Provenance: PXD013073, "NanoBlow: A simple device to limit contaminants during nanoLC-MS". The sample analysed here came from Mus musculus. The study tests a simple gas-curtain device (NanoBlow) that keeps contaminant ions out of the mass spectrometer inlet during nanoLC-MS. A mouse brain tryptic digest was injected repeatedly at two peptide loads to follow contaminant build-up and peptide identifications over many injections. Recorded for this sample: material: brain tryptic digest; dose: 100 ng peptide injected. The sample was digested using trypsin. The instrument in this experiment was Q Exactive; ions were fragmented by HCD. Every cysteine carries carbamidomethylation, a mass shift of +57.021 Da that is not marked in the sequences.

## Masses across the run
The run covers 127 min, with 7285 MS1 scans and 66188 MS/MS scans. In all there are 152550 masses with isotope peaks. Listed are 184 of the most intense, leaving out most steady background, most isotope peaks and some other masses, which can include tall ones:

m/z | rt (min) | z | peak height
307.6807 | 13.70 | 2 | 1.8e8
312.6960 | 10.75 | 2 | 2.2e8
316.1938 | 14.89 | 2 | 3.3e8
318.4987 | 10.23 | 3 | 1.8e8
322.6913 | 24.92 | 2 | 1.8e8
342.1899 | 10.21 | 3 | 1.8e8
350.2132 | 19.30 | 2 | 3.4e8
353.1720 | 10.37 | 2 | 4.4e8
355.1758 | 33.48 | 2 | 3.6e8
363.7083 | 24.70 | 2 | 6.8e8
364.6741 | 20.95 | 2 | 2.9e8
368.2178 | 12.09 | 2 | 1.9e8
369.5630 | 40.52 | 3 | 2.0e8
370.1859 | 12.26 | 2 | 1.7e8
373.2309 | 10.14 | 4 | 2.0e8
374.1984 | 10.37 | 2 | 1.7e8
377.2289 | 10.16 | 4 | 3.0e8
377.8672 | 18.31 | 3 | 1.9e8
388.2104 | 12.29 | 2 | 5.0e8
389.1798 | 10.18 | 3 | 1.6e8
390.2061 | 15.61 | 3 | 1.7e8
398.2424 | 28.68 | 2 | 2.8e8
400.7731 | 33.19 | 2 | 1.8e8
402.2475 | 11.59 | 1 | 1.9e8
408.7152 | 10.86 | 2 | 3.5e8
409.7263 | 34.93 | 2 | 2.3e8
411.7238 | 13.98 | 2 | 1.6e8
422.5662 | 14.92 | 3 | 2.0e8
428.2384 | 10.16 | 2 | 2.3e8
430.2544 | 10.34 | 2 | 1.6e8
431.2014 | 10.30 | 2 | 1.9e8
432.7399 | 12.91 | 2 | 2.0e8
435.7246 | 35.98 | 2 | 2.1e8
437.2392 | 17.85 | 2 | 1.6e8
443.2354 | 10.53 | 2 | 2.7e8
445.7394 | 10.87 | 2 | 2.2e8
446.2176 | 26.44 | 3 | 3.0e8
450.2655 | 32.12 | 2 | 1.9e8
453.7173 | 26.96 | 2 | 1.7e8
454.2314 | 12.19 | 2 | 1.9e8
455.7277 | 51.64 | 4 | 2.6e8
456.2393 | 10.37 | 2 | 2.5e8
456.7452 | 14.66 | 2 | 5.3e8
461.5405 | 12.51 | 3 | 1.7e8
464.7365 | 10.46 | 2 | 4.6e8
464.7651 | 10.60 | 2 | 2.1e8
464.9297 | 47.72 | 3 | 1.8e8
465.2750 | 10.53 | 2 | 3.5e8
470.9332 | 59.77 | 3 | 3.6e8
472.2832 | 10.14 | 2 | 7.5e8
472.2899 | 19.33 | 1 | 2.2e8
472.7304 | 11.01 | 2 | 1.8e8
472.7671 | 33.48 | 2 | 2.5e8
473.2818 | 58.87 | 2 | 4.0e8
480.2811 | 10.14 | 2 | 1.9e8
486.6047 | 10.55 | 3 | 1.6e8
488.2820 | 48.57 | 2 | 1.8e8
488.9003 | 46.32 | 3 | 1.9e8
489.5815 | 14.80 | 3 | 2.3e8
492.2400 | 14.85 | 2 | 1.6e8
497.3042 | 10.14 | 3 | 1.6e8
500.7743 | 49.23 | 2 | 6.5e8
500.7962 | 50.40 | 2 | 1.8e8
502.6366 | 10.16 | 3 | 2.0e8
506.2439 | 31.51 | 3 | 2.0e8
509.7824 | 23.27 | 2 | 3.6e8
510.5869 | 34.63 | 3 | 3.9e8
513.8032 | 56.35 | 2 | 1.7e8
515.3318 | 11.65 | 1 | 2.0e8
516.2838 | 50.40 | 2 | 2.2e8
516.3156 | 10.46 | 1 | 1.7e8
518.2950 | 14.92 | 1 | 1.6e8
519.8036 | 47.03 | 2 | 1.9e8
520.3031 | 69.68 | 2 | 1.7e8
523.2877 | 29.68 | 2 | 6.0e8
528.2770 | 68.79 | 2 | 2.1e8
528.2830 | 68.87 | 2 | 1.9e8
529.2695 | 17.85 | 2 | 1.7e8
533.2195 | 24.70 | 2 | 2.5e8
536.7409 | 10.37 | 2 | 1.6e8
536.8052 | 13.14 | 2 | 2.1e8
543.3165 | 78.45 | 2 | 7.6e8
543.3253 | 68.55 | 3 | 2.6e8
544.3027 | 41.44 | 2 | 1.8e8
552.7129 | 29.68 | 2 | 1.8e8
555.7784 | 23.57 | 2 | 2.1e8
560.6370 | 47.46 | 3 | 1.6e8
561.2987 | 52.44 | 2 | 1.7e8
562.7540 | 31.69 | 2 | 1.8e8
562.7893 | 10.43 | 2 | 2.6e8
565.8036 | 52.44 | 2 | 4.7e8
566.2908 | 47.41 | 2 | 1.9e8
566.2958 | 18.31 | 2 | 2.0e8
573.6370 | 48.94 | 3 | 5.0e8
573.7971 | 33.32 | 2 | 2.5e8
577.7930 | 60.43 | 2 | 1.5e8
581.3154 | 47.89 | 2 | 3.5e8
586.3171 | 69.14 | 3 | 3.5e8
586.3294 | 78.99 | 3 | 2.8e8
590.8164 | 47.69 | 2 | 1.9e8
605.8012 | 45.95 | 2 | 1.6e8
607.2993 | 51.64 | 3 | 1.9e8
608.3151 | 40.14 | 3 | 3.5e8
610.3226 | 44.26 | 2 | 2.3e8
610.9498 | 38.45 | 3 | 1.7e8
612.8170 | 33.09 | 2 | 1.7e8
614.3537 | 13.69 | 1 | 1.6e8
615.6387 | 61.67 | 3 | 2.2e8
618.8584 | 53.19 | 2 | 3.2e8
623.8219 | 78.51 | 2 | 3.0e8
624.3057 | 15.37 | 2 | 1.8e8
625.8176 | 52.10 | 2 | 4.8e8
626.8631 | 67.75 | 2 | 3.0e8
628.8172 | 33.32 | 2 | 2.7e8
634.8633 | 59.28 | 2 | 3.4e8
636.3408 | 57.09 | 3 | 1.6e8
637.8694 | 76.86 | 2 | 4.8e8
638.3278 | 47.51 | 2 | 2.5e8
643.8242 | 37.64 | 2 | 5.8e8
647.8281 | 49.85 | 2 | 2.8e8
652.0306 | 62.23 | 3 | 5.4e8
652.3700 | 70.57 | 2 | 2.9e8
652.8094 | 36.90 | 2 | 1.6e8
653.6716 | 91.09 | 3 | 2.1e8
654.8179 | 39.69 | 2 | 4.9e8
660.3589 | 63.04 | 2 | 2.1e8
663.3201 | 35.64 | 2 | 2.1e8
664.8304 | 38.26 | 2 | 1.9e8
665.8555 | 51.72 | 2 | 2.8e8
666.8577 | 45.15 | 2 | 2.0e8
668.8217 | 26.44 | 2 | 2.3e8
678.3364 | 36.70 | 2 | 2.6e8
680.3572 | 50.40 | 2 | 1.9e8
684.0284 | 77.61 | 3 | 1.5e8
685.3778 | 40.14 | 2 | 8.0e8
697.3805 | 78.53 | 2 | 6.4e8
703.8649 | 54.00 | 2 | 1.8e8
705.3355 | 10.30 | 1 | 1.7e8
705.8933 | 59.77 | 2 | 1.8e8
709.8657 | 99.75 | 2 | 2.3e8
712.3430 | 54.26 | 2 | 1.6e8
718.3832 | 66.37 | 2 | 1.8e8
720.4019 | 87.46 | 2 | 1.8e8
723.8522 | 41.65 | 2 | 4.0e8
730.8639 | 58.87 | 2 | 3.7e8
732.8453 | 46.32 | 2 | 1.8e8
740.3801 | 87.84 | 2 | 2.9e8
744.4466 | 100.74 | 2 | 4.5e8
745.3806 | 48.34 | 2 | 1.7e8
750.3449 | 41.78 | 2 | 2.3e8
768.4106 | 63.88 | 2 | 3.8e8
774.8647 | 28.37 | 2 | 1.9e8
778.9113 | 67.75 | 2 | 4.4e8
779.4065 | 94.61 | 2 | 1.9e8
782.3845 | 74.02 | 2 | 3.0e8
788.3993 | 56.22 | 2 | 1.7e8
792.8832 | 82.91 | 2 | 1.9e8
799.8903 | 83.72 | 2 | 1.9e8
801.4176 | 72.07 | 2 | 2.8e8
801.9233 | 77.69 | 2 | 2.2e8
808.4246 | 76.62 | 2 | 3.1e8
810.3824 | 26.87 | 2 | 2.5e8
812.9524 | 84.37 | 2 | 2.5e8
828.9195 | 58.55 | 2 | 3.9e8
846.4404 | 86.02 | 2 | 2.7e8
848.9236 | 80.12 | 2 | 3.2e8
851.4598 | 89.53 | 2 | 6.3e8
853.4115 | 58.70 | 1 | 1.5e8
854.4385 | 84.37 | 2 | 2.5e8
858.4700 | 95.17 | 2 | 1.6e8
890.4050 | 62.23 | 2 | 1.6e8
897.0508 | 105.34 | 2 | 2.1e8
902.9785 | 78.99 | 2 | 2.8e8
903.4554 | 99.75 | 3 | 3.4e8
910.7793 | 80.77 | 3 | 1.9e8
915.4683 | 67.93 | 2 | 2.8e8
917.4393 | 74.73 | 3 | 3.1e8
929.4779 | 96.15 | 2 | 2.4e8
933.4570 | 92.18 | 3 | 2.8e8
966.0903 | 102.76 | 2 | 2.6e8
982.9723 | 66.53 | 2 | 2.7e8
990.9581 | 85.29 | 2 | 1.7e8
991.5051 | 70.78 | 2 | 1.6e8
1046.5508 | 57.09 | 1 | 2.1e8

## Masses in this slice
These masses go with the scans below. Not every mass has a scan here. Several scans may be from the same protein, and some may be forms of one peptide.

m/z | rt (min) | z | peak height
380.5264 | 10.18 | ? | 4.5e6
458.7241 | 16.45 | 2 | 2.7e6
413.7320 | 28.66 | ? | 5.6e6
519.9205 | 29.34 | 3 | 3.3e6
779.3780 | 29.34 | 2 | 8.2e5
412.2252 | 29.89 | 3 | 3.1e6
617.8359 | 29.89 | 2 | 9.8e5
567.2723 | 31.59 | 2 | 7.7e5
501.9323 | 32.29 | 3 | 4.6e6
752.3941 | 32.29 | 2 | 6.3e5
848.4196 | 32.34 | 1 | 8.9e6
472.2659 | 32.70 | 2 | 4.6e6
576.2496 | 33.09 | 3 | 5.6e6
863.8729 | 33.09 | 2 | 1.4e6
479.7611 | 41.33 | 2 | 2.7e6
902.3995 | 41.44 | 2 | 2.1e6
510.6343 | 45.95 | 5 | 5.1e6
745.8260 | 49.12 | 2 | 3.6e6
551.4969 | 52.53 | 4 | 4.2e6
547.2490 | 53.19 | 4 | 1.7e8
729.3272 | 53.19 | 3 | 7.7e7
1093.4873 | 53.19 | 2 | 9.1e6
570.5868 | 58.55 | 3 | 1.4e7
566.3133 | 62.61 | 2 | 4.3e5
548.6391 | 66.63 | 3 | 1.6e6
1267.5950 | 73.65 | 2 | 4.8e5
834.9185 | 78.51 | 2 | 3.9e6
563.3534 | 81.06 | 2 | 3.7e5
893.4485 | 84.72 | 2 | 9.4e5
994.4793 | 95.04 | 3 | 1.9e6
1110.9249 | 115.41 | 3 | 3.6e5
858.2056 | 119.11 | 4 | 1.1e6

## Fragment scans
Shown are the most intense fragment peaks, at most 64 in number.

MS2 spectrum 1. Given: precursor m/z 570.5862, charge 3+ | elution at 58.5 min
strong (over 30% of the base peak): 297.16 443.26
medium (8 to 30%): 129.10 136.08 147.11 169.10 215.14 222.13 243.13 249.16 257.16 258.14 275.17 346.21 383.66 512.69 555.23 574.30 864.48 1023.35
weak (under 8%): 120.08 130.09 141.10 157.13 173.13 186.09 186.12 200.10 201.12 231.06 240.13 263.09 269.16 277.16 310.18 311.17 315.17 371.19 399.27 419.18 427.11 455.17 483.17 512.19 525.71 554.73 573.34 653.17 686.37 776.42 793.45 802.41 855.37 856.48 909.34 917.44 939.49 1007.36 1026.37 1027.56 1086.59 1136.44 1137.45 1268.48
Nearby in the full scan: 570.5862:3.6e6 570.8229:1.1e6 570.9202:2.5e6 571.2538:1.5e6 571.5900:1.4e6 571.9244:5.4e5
Peak identities: no assignments
Candidate peptides: unassigned

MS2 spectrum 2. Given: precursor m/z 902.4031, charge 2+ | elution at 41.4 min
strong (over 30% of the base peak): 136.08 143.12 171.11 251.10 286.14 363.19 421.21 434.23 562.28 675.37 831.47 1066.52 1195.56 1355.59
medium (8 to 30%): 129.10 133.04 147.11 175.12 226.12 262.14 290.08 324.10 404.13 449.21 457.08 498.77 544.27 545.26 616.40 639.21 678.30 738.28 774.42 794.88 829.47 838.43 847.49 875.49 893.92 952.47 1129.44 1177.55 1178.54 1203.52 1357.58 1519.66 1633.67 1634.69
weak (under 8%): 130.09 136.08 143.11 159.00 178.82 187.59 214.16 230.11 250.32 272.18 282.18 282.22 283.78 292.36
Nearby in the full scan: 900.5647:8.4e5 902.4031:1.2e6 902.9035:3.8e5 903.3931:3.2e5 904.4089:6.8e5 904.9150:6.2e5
Peak identities: 147.11 is y1 | 262.14 is y2 | 363.19 is y3 | 434.23 is y4 | 562.28 is y5 | 675.37 is y6 | 838.43 is y7 | 952.47 is y8 | 1066.52 is y9 | 1195.56 is y10 | 1355.59 is y11 | 678.30 is y11(2+) | 1633.67 is y13 | 171.11 is b2 | 286.14 is b3 | 449.21 is b4 | 738.28 is b6 | 1129.44 is b9 | 129.10 is y1-18 | 130.09 is y1-17 | 544.27 is y5-18 | 545.26 is y5-17 | 1177.55 is y10-18 | 1178.54 is y10-17 | 143.12 is a2 | 421.21 is a4 | 290.08 is internal CE | 324.10 is internal YC | 133.04 is Imm-C(cam) | 136.08 is Imm-Y
Candidate peptides:
1. VADYCENNYIQATDK | secure, 99%
Protein: Abl interactor 1 (Abi1, Q8CBW3)

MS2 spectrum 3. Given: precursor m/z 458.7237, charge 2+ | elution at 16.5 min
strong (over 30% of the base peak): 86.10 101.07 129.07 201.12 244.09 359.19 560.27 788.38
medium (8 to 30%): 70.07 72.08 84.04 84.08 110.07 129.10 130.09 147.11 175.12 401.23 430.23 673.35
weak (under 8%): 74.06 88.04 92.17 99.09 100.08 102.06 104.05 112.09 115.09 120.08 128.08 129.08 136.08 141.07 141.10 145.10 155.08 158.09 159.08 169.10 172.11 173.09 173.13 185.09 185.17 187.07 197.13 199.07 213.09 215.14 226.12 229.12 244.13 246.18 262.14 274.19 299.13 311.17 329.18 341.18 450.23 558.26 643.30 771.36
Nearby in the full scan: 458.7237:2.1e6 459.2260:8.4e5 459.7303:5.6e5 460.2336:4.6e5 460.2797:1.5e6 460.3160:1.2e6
Peak identities: no assignments
Candidate peptides: unassigned

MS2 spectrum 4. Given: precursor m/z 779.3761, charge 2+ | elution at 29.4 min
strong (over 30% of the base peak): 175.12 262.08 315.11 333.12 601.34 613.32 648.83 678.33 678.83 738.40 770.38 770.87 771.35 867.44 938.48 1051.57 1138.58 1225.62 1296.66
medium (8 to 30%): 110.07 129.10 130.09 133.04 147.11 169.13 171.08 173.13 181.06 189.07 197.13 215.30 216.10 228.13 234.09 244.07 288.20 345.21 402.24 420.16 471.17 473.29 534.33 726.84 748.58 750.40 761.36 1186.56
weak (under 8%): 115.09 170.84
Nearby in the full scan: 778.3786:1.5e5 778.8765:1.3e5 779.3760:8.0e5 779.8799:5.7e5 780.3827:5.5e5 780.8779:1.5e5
Peak identities: 175.12 is y1 | 288.20 is y2 | 402.24 is y3 | 473.29 is y4 | 601.34 is y5 | 738.40 is y6 | 867.44 is y7 | 938.48 is y8 | 1051.57 is y9 | 1138.58 is y10 | 1225.62 is y11 | 613.32 is y11(2+) | 1296.66 is y12 | 648.83 is y12(2+) | 262.08 is b2 | 333.12 is b3 | 420.16 is b4 | 244.07 is b2-18 | 315.11 is b3-18 | 133.04 is a1 | 234.09 is a2 | 770.38 is precursor-18(2+) | 770.87 is precursor-17(2+) | 228.13 is internal NL | 110.07 is Imm-H
Candidate peptides:
1. CTASSLAEHQANLR | secure, 99%
Protein: Ras/Rap GTPase-activating protein SynGAP (Syngap1, F6SEU4)

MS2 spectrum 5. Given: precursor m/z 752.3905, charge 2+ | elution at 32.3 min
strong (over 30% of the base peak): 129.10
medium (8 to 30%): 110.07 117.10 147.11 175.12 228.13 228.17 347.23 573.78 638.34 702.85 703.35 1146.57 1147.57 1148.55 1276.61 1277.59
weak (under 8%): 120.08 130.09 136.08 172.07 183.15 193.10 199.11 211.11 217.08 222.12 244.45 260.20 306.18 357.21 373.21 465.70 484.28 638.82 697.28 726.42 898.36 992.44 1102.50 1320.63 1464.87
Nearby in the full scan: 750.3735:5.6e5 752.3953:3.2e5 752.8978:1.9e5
Peak identities: 147.11 is y1 | 260.20 is y2 | 347.23 is y3 | 484.28 is y4 | 726.42 is y6 | 1147.57 is y9 | 1276.61 is y10 | 638.82 is y10(2+) | 702.85 is y11(2+) | 228.17 is b2 | 357.21 is b3 | 129.10 is y1-18 | 130.09 is y1-17 | 110.07 is Imm-H | 136.08 is Imm-Y | 703.35 is y11(2+) isotope
Candidate peptides:
1. VKEYEEEIHSLK | secure, 99%
Protein: Ras/Rap GTPase-activating protein SynGAP (Syngap1, F6SEU4)

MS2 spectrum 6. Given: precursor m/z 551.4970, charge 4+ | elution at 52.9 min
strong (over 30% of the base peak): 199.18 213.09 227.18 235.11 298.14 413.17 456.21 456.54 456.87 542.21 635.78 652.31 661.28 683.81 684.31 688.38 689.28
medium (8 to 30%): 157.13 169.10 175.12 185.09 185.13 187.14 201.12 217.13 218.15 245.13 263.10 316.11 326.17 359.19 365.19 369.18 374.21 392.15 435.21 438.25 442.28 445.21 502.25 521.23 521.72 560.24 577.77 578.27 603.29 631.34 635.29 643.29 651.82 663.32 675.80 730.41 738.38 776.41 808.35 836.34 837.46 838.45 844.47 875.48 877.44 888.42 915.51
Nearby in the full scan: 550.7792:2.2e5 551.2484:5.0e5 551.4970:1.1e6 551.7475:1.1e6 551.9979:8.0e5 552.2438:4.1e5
Peak identities: 218.15 is y2 | 365.19 is y3 | 502.25 is y4 | 521.23 is y9(2+) | 577.77 is y10(2+) | 635.29 is y11(2+) | 683.81 is y12(2+) | 456.21 is y12(3+) | 245.13 is b2 | 445.21 is b4 | 560.24 is b5 | 689.28 is b6 | 836.34 is b7 | 201.12 is y2-17 | 438.25 is y4-64 | 603.29 is y11-64(2+) | 217.13 is a2 | 661.28 is a6 | 808.35 is a7 | 298.14 is internal PAE | 316.11 is internal AED | 326.17 is internal PDL | 413.17 is internal PAED | 542.21 is internal PAEDE | 456.54 is y12(3+) isotope | 456.87 is y12(3+) 2nd isotope | 578.27 is y10(2+) isotope | 635.78 is y11(2+) isotope | 684.31 is y12(2+) isotope
Candidate peptides:
1. FPAEDEFPDLSSHNNHM(ox)AK via the M+1 peak | uncertain, 55%
2. FPAEDEFPDLSSHNN(deam)HM(ox)AK | outside chance, 20%
3. FPAEDEFPDLSSHN(deam)NHM(ox)AK | outside chance, 15%
Protein: Creatine kinase B-type (Ckb, Q04447)

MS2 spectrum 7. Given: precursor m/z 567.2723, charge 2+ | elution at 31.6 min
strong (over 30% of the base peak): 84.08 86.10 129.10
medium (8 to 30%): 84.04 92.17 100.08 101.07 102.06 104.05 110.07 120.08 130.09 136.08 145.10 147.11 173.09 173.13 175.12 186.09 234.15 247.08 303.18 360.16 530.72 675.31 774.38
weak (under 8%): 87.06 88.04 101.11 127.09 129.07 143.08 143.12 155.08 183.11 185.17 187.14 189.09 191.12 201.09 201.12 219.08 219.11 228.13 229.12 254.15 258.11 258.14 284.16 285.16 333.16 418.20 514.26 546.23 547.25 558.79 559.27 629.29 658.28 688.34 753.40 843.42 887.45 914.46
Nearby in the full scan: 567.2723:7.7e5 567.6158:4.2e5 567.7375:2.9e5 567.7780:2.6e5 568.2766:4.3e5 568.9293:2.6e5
Peak identities: 175.12 is y1 | 303.18 is y2 | 418.20 is y3 | 547.25 is y4 | 675.31 is y5 | 774.38 is y6 | 887.45 is y7 | 247.08 is b2 | 360.16 is b3 | 658.28 is y5-17 | 219.08 is a2 | 84.04 is Imm-E-18 | 86.10 is Imm-L/I | 88.04 is Imm-D | 101.07 is Imm-Q | 102.06 is Imm-E | 104.05 is Imm-M
Candidate peptides:
1. MDLVQEDQR | secure, 99%
Protein: Ras-related GTP-binding protein A (Rraga, Q80X95) (or a close relative)

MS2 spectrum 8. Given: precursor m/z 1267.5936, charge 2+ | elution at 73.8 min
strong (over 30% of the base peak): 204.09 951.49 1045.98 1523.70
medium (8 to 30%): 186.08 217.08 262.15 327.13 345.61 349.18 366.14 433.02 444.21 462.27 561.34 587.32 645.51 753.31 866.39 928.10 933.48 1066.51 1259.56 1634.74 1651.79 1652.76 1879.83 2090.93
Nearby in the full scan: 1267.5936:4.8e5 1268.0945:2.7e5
Peak identities: 262.15 is y2 | 349.18 is y3 | 462.27 is y4 | 561.34 is y5 | 951.49 is y8 | 1066.51 is y9 | 1523.70 is y14 | 1045.98 is y19(2+) | 217.08 is b2 | 444.21 is b4 | 933.48 is y8-18 | 1634.74 is y15-17 | 753.31 is b7-17 | 866.39 is b8-17
Candidate peptides:
1. TDLNPDNLQGGDDLDP(ox)NYVLSSR | uncertain, 40%
Protein: Creatine kinase B-type (Ckb, Q04447), if the peptide is right

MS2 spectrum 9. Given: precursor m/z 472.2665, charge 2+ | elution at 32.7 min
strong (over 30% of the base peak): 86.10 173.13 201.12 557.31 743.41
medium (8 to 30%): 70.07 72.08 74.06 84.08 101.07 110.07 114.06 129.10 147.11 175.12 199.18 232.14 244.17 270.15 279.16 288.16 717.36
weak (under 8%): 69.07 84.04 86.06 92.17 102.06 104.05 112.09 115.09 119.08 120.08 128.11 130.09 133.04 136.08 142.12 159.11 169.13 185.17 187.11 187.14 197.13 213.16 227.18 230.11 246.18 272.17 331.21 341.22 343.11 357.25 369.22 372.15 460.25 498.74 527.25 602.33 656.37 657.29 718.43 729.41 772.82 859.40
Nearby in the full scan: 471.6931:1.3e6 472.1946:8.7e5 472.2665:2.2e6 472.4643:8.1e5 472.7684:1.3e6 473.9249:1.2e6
Peak identities: 175.12 is y1 | 232.14 is y2 | 460.25 is y4 | 557.31 is y5 | 279.16 is y5(2+) | 656.37 is y6 | 743.41 is y7 | 201.12 is b2 | 288.16 is b3 | 270.15 is b3-18 | 369.22 is b4-18 | 74.06 is a1 | 173.13 is a2 | 159.11 is internal VS-28 | 169.13 is internal VP-28 | 187.11 is internal VS | 197.13 is internal VP | 70.07 is Imm-P | 72.08 is Imm-V | 84.04 is Imm-E-18 | 102.06 is Imm-E | 112.09 is Imm-R-17
Candidate peptides:
1. TVSVPVEGR | secure, 99%
Protein: Ras/Rap GTPase-activating protein SynGAP (Syngap1, F6SEU4)

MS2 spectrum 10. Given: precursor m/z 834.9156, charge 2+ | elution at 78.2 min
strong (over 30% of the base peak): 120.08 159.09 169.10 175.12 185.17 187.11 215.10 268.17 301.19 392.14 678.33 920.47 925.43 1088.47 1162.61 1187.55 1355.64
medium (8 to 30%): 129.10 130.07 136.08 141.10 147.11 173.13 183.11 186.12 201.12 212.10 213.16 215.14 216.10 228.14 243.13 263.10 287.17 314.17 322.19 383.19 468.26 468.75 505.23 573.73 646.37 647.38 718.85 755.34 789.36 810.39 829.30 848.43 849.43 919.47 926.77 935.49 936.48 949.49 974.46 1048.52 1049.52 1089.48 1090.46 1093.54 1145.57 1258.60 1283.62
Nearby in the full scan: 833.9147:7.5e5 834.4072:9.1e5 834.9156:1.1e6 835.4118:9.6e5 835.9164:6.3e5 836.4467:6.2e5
Peak identities: 175.12 is y1 | 322.19 is y2 | 810.39 is y6 | 925.43 is y7 | 1187.55 is y9 | 1258.60 is y10 | 1355.64 is y11 | 678.33 is y11(2+) | 215.10 is b2 | 314.17 is b3 | 718.85 is y12-18(2+) | 187.11 is a2 | 268.17 is internal VPA | 120.08 is Imm-F | 136.08 is Imm-Y
Candidate peptides:
1. DVVPAVYDCTLNFR | secure, 99%
Protein: 1-acyl-sn-glycerol-3-phosphate acyltransferase delta (Agpat4, Q8K4X7)
Apparently also in the isolation window: FDEILEASDGIMVAR/2 at m/z 833.41, with 263.10 is b2 | 392.14 is b3 | 505.23 is b4 | 646.37 is y6 | 848.43 is y8 | 919.47 is y9 | 1048.52 is y10

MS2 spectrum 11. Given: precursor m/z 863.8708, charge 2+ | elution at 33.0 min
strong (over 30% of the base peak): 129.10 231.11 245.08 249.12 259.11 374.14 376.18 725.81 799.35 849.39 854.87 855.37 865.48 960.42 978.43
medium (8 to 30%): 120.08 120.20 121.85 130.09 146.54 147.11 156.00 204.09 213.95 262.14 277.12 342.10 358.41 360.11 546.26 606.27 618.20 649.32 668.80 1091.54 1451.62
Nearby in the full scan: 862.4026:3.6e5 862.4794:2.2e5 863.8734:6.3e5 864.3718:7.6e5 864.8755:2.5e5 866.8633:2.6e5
Peak identities: 147.11 is y1 | 262.14 is y2 | 376.18 is y3 | 606.27 is y5 | 849.39 is y7 | 978.43 is y8 | 546.26 is y9(2+) | 725.81 is y12(2+) | 799.35 is y13(2+) | 277.12 is b2 | 129.10 is y1-18 | 130.09 is y1-17 | 960.42 is y8-18 | 259.11 is b2-18 | 374.14 is b3-18 | 618.20 is b5-18 | 249.12 is a2 | 854.87 is precursor-18(2+) | 245.08 is internal DE | 342.10 is internal DED-18 | 360.11 is internal DED | 120.08 is Imm-F | 855.37 is precursor-18(2+) isotope
Candidate peptides:
1. EFDEDLEDKTENDK | secure, 99%
Protein: Neuronal-specific septin-3 (Septin3, Q9Z1S5)

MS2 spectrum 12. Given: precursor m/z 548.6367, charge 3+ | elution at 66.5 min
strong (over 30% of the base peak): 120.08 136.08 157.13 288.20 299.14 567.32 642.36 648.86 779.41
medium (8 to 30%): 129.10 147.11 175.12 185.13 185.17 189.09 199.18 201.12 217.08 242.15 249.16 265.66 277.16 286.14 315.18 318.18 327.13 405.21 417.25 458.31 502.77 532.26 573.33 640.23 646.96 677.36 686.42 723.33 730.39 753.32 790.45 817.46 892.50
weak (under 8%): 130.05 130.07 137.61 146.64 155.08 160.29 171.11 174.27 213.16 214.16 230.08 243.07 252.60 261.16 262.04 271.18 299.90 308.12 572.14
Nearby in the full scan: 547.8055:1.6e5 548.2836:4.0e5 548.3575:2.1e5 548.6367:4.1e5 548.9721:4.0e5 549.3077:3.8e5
Peak identities: 175.12 is y1 | 288.20 is y2 | 417.25 is y3 | 642.36 is y5 | 779.41 is y6 | 892.50 is y7 | 567.32 is y9(2+) | 648.86 is y10(2+) | 730.39 is y11(2+) | 185.13 is b2 | 271.18 is y2-17 | 157.13 is a2 | 214.16 is internal LQ-28 | 242.15 is internal LQ | 249.16 is internal LY-28 | 277.16 is internal LY | 299.14 is internal YY-28 | 327.13 is internal YY | 405.21 is internal YLQ | 136.08 is Imm-Y
Candidate peptides:
1. ALYYLQIHPQELR | secure, 99%
Protein: DNA damage-binding protein 1 (Ddb1, Q3U1J4)

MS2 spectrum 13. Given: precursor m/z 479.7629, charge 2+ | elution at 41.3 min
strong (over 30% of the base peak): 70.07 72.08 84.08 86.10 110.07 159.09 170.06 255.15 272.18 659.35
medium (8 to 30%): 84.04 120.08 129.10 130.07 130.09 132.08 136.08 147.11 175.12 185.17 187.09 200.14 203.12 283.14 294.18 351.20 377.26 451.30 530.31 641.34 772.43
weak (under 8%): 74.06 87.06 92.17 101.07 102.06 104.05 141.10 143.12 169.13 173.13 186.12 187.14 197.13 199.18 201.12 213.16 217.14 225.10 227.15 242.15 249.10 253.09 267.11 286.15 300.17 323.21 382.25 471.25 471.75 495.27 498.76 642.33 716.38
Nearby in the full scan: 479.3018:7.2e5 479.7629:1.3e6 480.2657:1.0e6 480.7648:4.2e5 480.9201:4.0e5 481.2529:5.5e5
Peak identities: 175.12 is y1 | 530.31 is y4 | 659.35 is y5 | 772.43 is y6 | 300.17 is b2 | 286.15 is y2-17 | 641.34 is y5-18 | 272.18 is a2 | 471.25 is precursor-17(2+) | 84.04 is Imm-E-18 | 86.10 is Imm-L/I | 87.06 is Imm-N | 101.07 is Imm-Q | 102.06 is Imm-E | 159.09 is Imm-W | 471.75 is precursor-17(2+) isotope
Candidate peptides:
1. WIENLQR | secure, 99%
Protein: Ras/Rap GTPase-activating protein SynGAP (Syngap1, F6SEU4)

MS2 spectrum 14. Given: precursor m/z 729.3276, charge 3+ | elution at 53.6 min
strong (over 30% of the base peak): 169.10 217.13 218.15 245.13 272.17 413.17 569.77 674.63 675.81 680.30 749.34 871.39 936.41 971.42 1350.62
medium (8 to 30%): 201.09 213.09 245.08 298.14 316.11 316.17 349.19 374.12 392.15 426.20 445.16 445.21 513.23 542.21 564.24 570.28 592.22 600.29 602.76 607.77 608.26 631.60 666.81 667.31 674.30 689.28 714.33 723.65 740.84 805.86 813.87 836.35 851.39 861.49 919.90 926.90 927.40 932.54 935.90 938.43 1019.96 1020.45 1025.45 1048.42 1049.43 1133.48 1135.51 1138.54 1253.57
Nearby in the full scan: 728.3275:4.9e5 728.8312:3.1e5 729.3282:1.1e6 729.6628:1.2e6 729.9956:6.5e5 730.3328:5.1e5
Peak identities: 218.15 is y2 | 349.19 is y3 | 600.29 is y5 | 714.33 is y6 | 851.39 is y7 | 426.20 is y7(2+) | 938.43 is y8 | 1025.45 is y9 | 513.23 is y9(2+) | 1138.54 is y10 | 569.77 is y10(2+) | 1253.57 is y11 | 1350.62 is y12 | 675.81 is y12(2+) | 749.34 is y13(2+) | 813.87 is y14(2+) | 871.39 is y15(2+) | 935.90 is y16(2+) | 971.42 is y17(2+) | 1019.96 is y18(2+) | 680.30 is y18(3+) | 245.13 is b2 | 316.17 is b3 | 445.21 is b4 | 689.28 is b6 | 836.35 is b7 | 1048.42 is b9 | 1020.45 is b18(2+) | 666.81 is y12-18(2+) | 667.31 is y12-17(2+) | 740.84 is y13-17(2+) | 926.90 is y16-18(2+) | 927.40 is y16-17(2+) | 217.13 is a2 | 723.65 is precursor-17(3+) | 169.10 is internal PA | 201.09 is internal AE | 213.09 is internal PD | 245.08 is internal ED | 298.14 is internal PAE | 316.11 is internal AED | 374.12 is internal EDE | 392.15 is internal DEF | 413.17 is internal PAED | 445.16 is internal AEDE | 542.21 is internal PAEDE | 936.41 is y16(2+) isotope | 1049.43 is b9 isotope
Candidate peptides:
1. FPAEDEFPDLSSHNNHMAK | secure, 99%
Protein: Creatine kinase B-type (Ckb, Q04447)

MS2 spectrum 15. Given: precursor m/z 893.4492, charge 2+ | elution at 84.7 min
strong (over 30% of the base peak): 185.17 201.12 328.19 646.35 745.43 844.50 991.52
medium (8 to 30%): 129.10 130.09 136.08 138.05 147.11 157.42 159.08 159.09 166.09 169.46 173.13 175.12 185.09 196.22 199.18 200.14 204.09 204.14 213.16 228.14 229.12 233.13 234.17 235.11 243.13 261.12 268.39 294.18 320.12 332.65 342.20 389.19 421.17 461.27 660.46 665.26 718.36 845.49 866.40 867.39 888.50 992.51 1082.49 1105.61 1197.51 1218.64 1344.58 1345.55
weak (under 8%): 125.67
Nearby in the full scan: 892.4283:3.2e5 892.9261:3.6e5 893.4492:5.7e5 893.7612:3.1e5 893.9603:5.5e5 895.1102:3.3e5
Peak identities: 147.11 is y1 | 204.14 is y2 | 461.27 is y5 | 646.35 is y7 | 745.43 is y8 | 844.50 is y9 | 991.52 is y10 | 1218.64 is y12 | 159.08 is b2 | 421.17 is b4 | 129.10 is y1-18 | 130.09 is y1-17 | 665.26 is b6-17 | 228.14 is internal GLG | 320.12 is internal GFD
Candidate peptides:
1. TGFDFNIM(ox)VVGQSGLGK | secure, 99%
Protein: Neuronal-specific septin-3 (Septin3, Q9Z1S5)

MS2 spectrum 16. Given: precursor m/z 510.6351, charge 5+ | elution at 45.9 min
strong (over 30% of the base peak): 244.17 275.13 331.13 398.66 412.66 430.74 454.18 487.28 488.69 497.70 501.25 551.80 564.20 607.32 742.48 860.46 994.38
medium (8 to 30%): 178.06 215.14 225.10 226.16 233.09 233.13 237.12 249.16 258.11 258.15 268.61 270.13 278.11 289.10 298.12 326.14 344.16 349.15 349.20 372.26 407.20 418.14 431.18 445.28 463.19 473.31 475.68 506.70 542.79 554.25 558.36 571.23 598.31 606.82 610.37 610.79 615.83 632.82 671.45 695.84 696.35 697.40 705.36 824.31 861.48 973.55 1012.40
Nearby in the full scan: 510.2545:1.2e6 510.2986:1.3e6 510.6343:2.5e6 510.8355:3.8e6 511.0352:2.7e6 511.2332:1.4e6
Peak identities: 244.17 is y2 | 372.26 is y3 | 473.31 is y4 | 610.37 is y5 | 697.40 is y6 | 349.20 is y6(2+) | 860.46 is y7 | 430.74 is y7(2+) | 973.55 is y8 | 487.28 is y8(2+) | 551.80 is y9(2+) | 615.83 is y10(2+) | 695.84 is y11(2+) | 275.13 is b2 | 564.20 is b4 | 331.13 is b5(2+) | 824.31 is b6 | 412.66 is b6(2+) | 463.19 is b7(2+) | 1012.40 is b8 | 506.70 is b8(2+) | 226.16 is y2-18 | 542.79 is y9-18(2+) | 606.82 is y10-18(2+) | 607.32 is y10-17(2+) | 454.18 is b7-18(2+) | 994.38 is b8-18 | 497.70 is b8-18(2+) | 571.23 is b9-18(2+) | 225.10 is internal SH | 258.11 is internal QE | 289.10 is internal CQ | 418.14 is internal CQE | 501.25 is internal IYSH | 696.35 is y11(2+) isotope
Candidate peptides:
1. HHCEPYTSFCQEIYSHTKPK | secure, 99%
Protein: MICOS complex subunit Mic26 (Apoo, Q9DCZ4)
Apparently also in the isolation window: YNALLAVQK/2 at m/z 510.30, with 278.11 is b2 | 349.15 is b3 | 445.28 is y4 | 558.36 is y5 | 671.45 is y6 | 742.48 is y7

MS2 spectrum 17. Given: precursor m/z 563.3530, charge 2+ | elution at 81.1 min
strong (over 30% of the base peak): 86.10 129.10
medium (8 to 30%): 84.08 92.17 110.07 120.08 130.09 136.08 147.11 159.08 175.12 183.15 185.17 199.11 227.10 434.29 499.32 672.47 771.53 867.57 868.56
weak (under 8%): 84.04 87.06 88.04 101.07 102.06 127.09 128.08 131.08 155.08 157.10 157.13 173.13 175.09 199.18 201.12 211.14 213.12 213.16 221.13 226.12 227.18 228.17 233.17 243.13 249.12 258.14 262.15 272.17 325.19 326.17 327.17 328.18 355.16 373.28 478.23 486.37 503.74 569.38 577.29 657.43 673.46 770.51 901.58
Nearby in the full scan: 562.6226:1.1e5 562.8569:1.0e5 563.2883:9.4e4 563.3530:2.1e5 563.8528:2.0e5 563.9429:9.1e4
Peak identities: 147.11 is y1 | 373.28 is y3 | 486.37 is y4 | 672.47 is y6 | 771.53 is y7 | 499.32 is y9(2+) | 226.12 is b3 | 355.16 is b4 | 129.10 is y1-18 | 130.09 is y1-17 | 101.07 is a2 | 327.17 is a4 | 326.17 is internal PEV | 328.18 is internal EVV | 84.04 is Imm-E-18 | 84.08 is Imm-K-17 | 86.10 is Imm-L/I | 102.06 is Imm-E
Candidate peptides:
1. AGPEVVSLLLK | secure, 99%
Protein: Ankyrin repeat domain-containing protein 34B (Ankrd34b, Q3UUF8)

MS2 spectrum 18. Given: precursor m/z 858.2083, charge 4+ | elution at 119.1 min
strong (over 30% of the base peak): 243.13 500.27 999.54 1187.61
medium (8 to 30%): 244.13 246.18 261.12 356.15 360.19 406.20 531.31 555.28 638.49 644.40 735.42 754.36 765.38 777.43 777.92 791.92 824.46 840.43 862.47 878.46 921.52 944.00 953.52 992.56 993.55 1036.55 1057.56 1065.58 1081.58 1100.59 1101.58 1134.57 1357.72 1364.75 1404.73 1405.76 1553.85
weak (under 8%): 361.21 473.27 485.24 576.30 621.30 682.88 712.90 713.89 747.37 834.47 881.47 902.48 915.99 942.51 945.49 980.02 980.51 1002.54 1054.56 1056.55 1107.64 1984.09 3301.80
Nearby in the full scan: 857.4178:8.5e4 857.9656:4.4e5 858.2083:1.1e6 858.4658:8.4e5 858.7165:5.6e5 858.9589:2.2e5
Peak identities: 246.18 is y2 | 361.21 is y3 | 531.31 is y5 | 644.40 is y6 | 902.48 is y8 | 999.54 is y9 | 500.27 is y9(2+) | 1100.59 is y10 | 1187.61 is y11 | 1357.72 is y13 | 243.13 is b2 | 406.20 is b3 | 765.38 is b6 | 878.46 is b7 | 915.99 is b15(2+) | 980.51 is b16(2+) | 791.92 is y15-17(2+) | 485.24 is b4-18 | 747.37 is b6-18 | 1056.55 is b18-18(2+) | 244.13 is internal DK | 261.12 is internal YP | 356.15 is internal PEE | 360.19 is internal PYV | 473.27 is internal PYVI
Candidate peptides:
1. EIYPYVIQELRPTLN(deam)ELGISTPEELGLDKV | outside chance, 35%
2. EIYPYVIQ(deam)ELRPTLNELGISTPEELGLDKV | outside chance, 30%
3. EIYPYVIQELR(cit)PTLNELGISTPEELGLDKV | outside chance, 15%
4. EIYPYVIQELRPTLNELGISTPEELGLDKV via the M+1 peak | outside chance, 15%
Protein: Cytochrome c oxidase subunit 5A, mitochondrial (Cox5a, P12787)

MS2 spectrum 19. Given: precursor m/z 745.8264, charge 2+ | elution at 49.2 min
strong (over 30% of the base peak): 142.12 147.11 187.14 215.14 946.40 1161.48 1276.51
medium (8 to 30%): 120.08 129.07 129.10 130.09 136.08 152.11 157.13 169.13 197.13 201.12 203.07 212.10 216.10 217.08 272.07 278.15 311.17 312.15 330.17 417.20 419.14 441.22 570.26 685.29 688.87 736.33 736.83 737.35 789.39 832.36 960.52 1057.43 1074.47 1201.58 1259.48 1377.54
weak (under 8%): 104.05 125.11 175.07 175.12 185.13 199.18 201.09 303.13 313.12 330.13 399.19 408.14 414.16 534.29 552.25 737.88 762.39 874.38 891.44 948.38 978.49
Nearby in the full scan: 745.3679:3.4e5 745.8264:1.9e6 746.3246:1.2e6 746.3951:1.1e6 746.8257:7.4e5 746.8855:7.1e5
Peak identities: 147.11 is y1 | 278.15 is y2 | 441.22 is y3 | 570.26 is y4 | 685.29 is y5 | 832.36 is y6 | 946.40 is y7 | 1074.47 is y8 | 1161.48 is y9 | 1276.51 is y10 | 1377.54 is y11 | 215.14 is b2 | 330.17 is b3 | 417.20 is b4 | 129.10 is y1-18 | 130.09 is y1-17 | 552.25 is y4-18 | 1057.43 is y8-17 | 1259.48 is y10-17 | 197.13 is b2-18 | 312.15 is b3-18 | 399.19 is b4-18 | 187.14 is a2 | 736.83 is precursor-18(2+) | 175.07 is internal DS-28 | 203.07 is internal DS | 216.10 is internal SQ | 217.08 is internal TD | 408.14 is internal DEY | 104.05 is Imm-M | 120.08 is Imm-F | 136.08 is Imm-Y
Candidate peptides:
1. LTDSQNFDEYMK | secure, 99%
Protein: Fatty acid-binding protein, brain (Fabp7, P51880)

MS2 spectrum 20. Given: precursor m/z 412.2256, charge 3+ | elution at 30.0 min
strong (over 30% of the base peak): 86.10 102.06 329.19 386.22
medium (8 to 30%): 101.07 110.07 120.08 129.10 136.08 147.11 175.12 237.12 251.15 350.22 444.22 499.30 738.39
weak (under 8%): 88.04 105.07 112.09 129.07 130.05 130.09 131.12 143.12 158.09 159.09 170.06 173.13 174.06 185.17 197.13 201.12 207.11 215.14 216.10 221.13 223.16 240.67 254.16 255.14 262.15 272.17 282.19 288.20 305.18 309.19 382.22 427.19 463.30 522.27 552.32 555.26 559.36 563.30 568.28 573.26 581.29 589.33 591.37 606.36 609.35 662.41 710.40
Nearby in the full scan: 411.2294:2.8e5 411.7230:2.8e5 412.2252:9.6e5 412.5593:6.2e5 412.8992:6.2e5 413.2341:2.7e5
Peak identities: 175.12 is y1 | 272.17 is y2 | 329.19 is y3 | 444.22 is y4 | 573.26 is y5 | 350.22 is b3 | 463.30 is b4 | 591.37 is b5 | 158.09 is y1-17 | 254.16 is y2-18 | 255.14 is y2-17 | 427.19 is y4-17 | 555.26 is y5-18 | 522.27 is b10-17(2+) | 185.17 is a2 | 223.16 is internal IH-28 | 251.15 is internal IH | 86.10 is Imm-L/I | 101.07 is Imm-Q | 102.06 is Imm-E | 110.07 is Imm-H | 112.09 is Imm-R-17
Candidate peptides:
1. VIHIQAEN(deam)GPR | secure, 99%
Protein: Hyaluronan and proteoglycan link protein 1 (Hapln1, Q9QUP5)

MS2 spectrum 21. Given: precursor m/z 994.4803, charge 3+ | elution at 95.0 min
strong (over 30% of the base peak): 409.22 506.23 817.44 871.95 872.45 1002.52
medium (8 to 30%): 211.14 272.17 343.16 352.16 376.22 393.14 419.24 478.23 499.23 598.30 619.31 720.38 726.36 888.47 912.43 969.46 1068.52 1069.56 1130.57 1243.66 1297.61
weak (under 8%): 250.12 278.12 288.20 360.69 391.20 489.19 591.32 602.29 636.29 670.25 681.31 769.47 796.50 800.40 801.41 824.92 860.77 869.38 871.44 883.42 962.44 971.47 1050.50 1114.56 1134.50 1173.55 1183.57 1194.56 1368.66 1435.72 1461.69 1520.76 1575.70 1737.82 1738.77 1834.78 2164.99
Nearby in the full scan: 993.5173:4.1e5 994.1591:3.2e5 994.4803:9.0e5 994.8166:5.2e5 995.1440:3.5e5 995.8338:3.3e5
Peak identities: 272.17 is y2 | 419.24 is y3 | 720.38 is y6 | 360.69 is y6(2+) | 817.44 is y7 | 409.22 is y7(2+) | 888.47 is y8 | 1002.52 is y9 | 1130.57 is y10 | 1243.66 is y11 | 1520.76 is y13 | 352.16 is b3 | 499.23 is b4 | 250.12 is b4(2+) | 598.30 is b5 | 726.36 is b6 | 912.43 is b7 | 969.46 is b8 | 1068.52 is b9 | 1183.57 is b10 | 1297.61 is b11 | 869.38 is b14(2+) | 800.40 is y7-17 | 871.44 is y8-17 | 278.12 is internal NY | 391.20 is internal NYL | 393.14 is internal DNY | 801.41 is y7-17 isotope | 872.45 is y8-17 isotope
Candidate peptides:
1. VDHFVQWGVDNYNYLQNAPPGFFPR via the M+1 peak | uncertain, 50%
2. VDHFVQWGVDN(deam)YNYLQNAPPGFFPR | outside chance, 20%
3. VDHFVQWGVDNYN(deam)YLQNAPPGFFPR | outside chance, 20%
Protein: MICOS complex subunit Mic26 (Apoo, Q9DCZ4)

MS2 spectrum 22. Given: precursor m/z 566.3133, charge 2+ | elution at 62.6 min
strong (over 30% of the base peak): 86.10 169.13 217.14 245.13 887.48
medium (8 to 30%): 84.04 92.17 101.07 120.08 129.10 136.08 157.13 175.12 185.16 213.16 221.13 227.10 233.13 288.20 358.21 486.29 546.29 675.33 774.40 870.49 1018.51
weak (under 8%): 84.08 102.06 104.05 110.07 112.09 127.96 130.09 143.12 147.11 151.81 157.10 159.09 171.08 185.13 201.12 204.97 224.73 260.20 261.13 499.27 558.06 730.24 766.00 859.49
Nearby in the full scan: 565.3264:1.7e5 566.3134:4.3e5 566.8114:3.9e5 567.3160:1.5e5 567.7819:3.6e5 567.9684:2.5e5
Peak identities: 175.12 is y1 | 288.20 is y2 | 546.29 is y4 | 675.33 is y5 | 774.40 is y6 | 887.48 is y7 | 245.13 is b2 | 358.21 is b3 | 217.14 is a2 | 185.16 is internal LV-28 | 213.16 is internal LV | 84.04 is Imm-E-18 | 86.10 is Imm-L/I | 102.06 is Imm-E | 104.05 is Imm-M | 112.09 is Imm-R-17
Candidate peptides:
1. LMLVEEELR | secure, 99%
Protein: Ras/Rap GTPase-activating protein SynGAP (Syngap1, F6SEU4)

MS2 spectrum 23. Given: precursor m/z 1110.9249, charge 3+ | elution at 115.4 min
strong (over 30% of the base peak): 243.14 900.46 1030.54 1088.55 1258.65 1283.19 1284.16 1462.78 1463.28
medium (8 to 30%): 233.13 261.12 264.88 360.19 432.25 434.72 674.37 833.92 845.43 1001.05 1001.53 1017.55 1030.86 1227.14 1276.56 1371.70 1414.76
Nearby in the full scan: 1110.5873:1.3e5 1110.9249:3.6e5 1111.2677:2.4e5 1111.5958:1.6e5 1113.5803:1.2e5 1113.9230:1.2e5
Peak identities: 432.25 is y4 | 674.37 is y6 | 900.46 is y8 | 1088.55 is y10 | 1258.65 is y12 | 1283.19 is y23(2+) | 1462.78 is y26(2+) | 243.14 is b2 | 233.13 is internal YP-28 | 261.12 is internal YP | 360.19 is internal PYV | 1463.28 is y26(2+) isotope
Candidate peptides:
1. EIYPYVIQELRPTLNELGISTPEELGLDK via the M+1 peak | uncertain, 50%
2. EIYPYVIQELRPTLN(deam)ELGISTPEELGLDK | outside chance, 25%
3. EIYPYVIQ(deam)ELRPTLNELGISTPEELGLDK | outside chance, 10%
Protein: Cytochrome c oxidase subunit 5A, mitochondrial (Cox5a, P12787)

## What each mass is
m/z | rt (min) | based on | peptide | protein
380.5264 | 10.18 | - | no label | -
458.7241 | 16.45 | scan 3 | no label | -
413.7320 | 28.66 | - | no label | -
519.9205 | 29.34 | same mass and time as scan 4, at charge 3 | CTASSLAEHQANLR | Syngap1
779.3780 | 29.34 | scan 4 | CTASSLAEHQANLR | Syngap1
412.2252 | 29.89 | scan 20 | VIHIQAEN(deam)GPR | Hapln1
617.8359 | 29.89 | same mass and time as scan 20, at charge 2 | VIHIQAEN(deam)GPR | Hapln1
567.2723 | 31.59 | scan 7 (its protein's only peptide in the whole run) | MDLVQEDQR | Rraga (or a close relative) (rests on one peptide)
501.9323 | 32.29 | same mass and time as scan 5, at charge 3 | VKEYEEEIHSLK | Syngap1
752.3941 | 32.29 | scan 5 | VKEYEEEIHSLK | Syngap1
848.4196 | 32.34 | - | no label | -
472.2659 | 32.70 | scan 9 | TVSVPVEGR | Syngap1
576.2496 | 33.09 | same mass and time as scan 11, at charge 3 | EFDEDLEDKTENDK | Septin3
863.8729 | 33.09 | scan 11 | EFDEDLEDKTENDK | Septin3
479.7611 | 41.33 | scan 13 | WIENLQR | Syngap1
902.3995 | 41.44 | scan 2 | VADYCENNYIQATDK | Abi1
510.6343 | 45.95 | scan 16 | HHCEPYTSFCQEIYSHTKPK | Apoo
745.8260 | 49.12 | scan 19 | LTDSQNFDEYMK | Fabp7
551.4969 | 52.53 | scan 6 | FPAEDEFPDLSSHNNHM(ox)AK via the M+1 peak (modification uncertain) | Ckb
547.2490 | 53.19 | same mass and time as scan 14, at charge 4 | FPAEDEFPDLSSHNNHMAK | Ckb
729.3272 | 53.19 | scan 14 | FPAEDEFPDLSSHNNHMAK | Ckb
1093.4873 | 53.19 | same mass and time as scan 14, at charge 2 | FPAEDEFPDLSSHNNHMAK | Ckb
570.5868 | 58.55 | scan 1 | no label | -
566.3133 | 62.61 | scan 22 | LMLVEEELR | Syngap1
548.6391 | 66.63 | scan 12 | ALYYLQIHPQELR | Ddb1
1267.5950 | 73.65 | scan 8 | TDLNPDNLQGGDDLDP(ox)NYVLSSR (only a guess) | Ckb, if the peptide is right
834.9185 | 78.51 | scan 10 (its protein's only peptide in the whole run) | DVVPAVYDCTLNFR | Agpat4 (rests on one peptide)
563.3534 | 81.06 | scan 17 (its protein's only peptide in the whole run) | AGPEVVSLLLK | Ankrd34b (rests on one peptide)
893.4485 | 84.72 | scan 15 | TGFDFNIM(ox)VVGQSGLGK | Septin3
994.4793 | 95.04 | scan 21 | VDHFVQWGVDNYNYLQNAPPGFFPR via the M+1 peak (modification uncertain) | Apoo
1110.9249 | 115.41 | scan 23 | EIYPYVIQELRPTLNELGISTPEELGLDK via the M+1 peak (modification uncertain) | Cox5a
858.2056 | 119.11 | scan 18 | EIYPYVIQELRPTLN(deam)ELGISTPEELGLDKV (modification uncertain) | Cox5a

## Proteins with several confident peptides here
- Scans 4, 5, 9, 13 and 22: 5 peptides of Ras/Rap GTPase-activating protein SynGAP (Syngap1, F6SEU4). These scans cover residues 85-93, 242-248, 531-544, 1192-1203 and 1263-1271 of its 1340 residues.
- Scans 11 and 15: 2 peptides of Neuronal-specific septin-3 (Septin3, Q9Z1S5). These scans cover residues 58-74 and 240-253 of its 350 residues.
- Scans 16 and 21: 2 peptides of MICOS complex subunit Mic26 (Apoo, Q9DCZ4). These scans cover residues 69-113 of its 198 residues.
- Scans 18 and 23: 2 peptides of Cytochrome c oxidase subunit 5A, mitochondrial (Cox5a, P12787). These scans cover residues 117-146 of its 146 residues.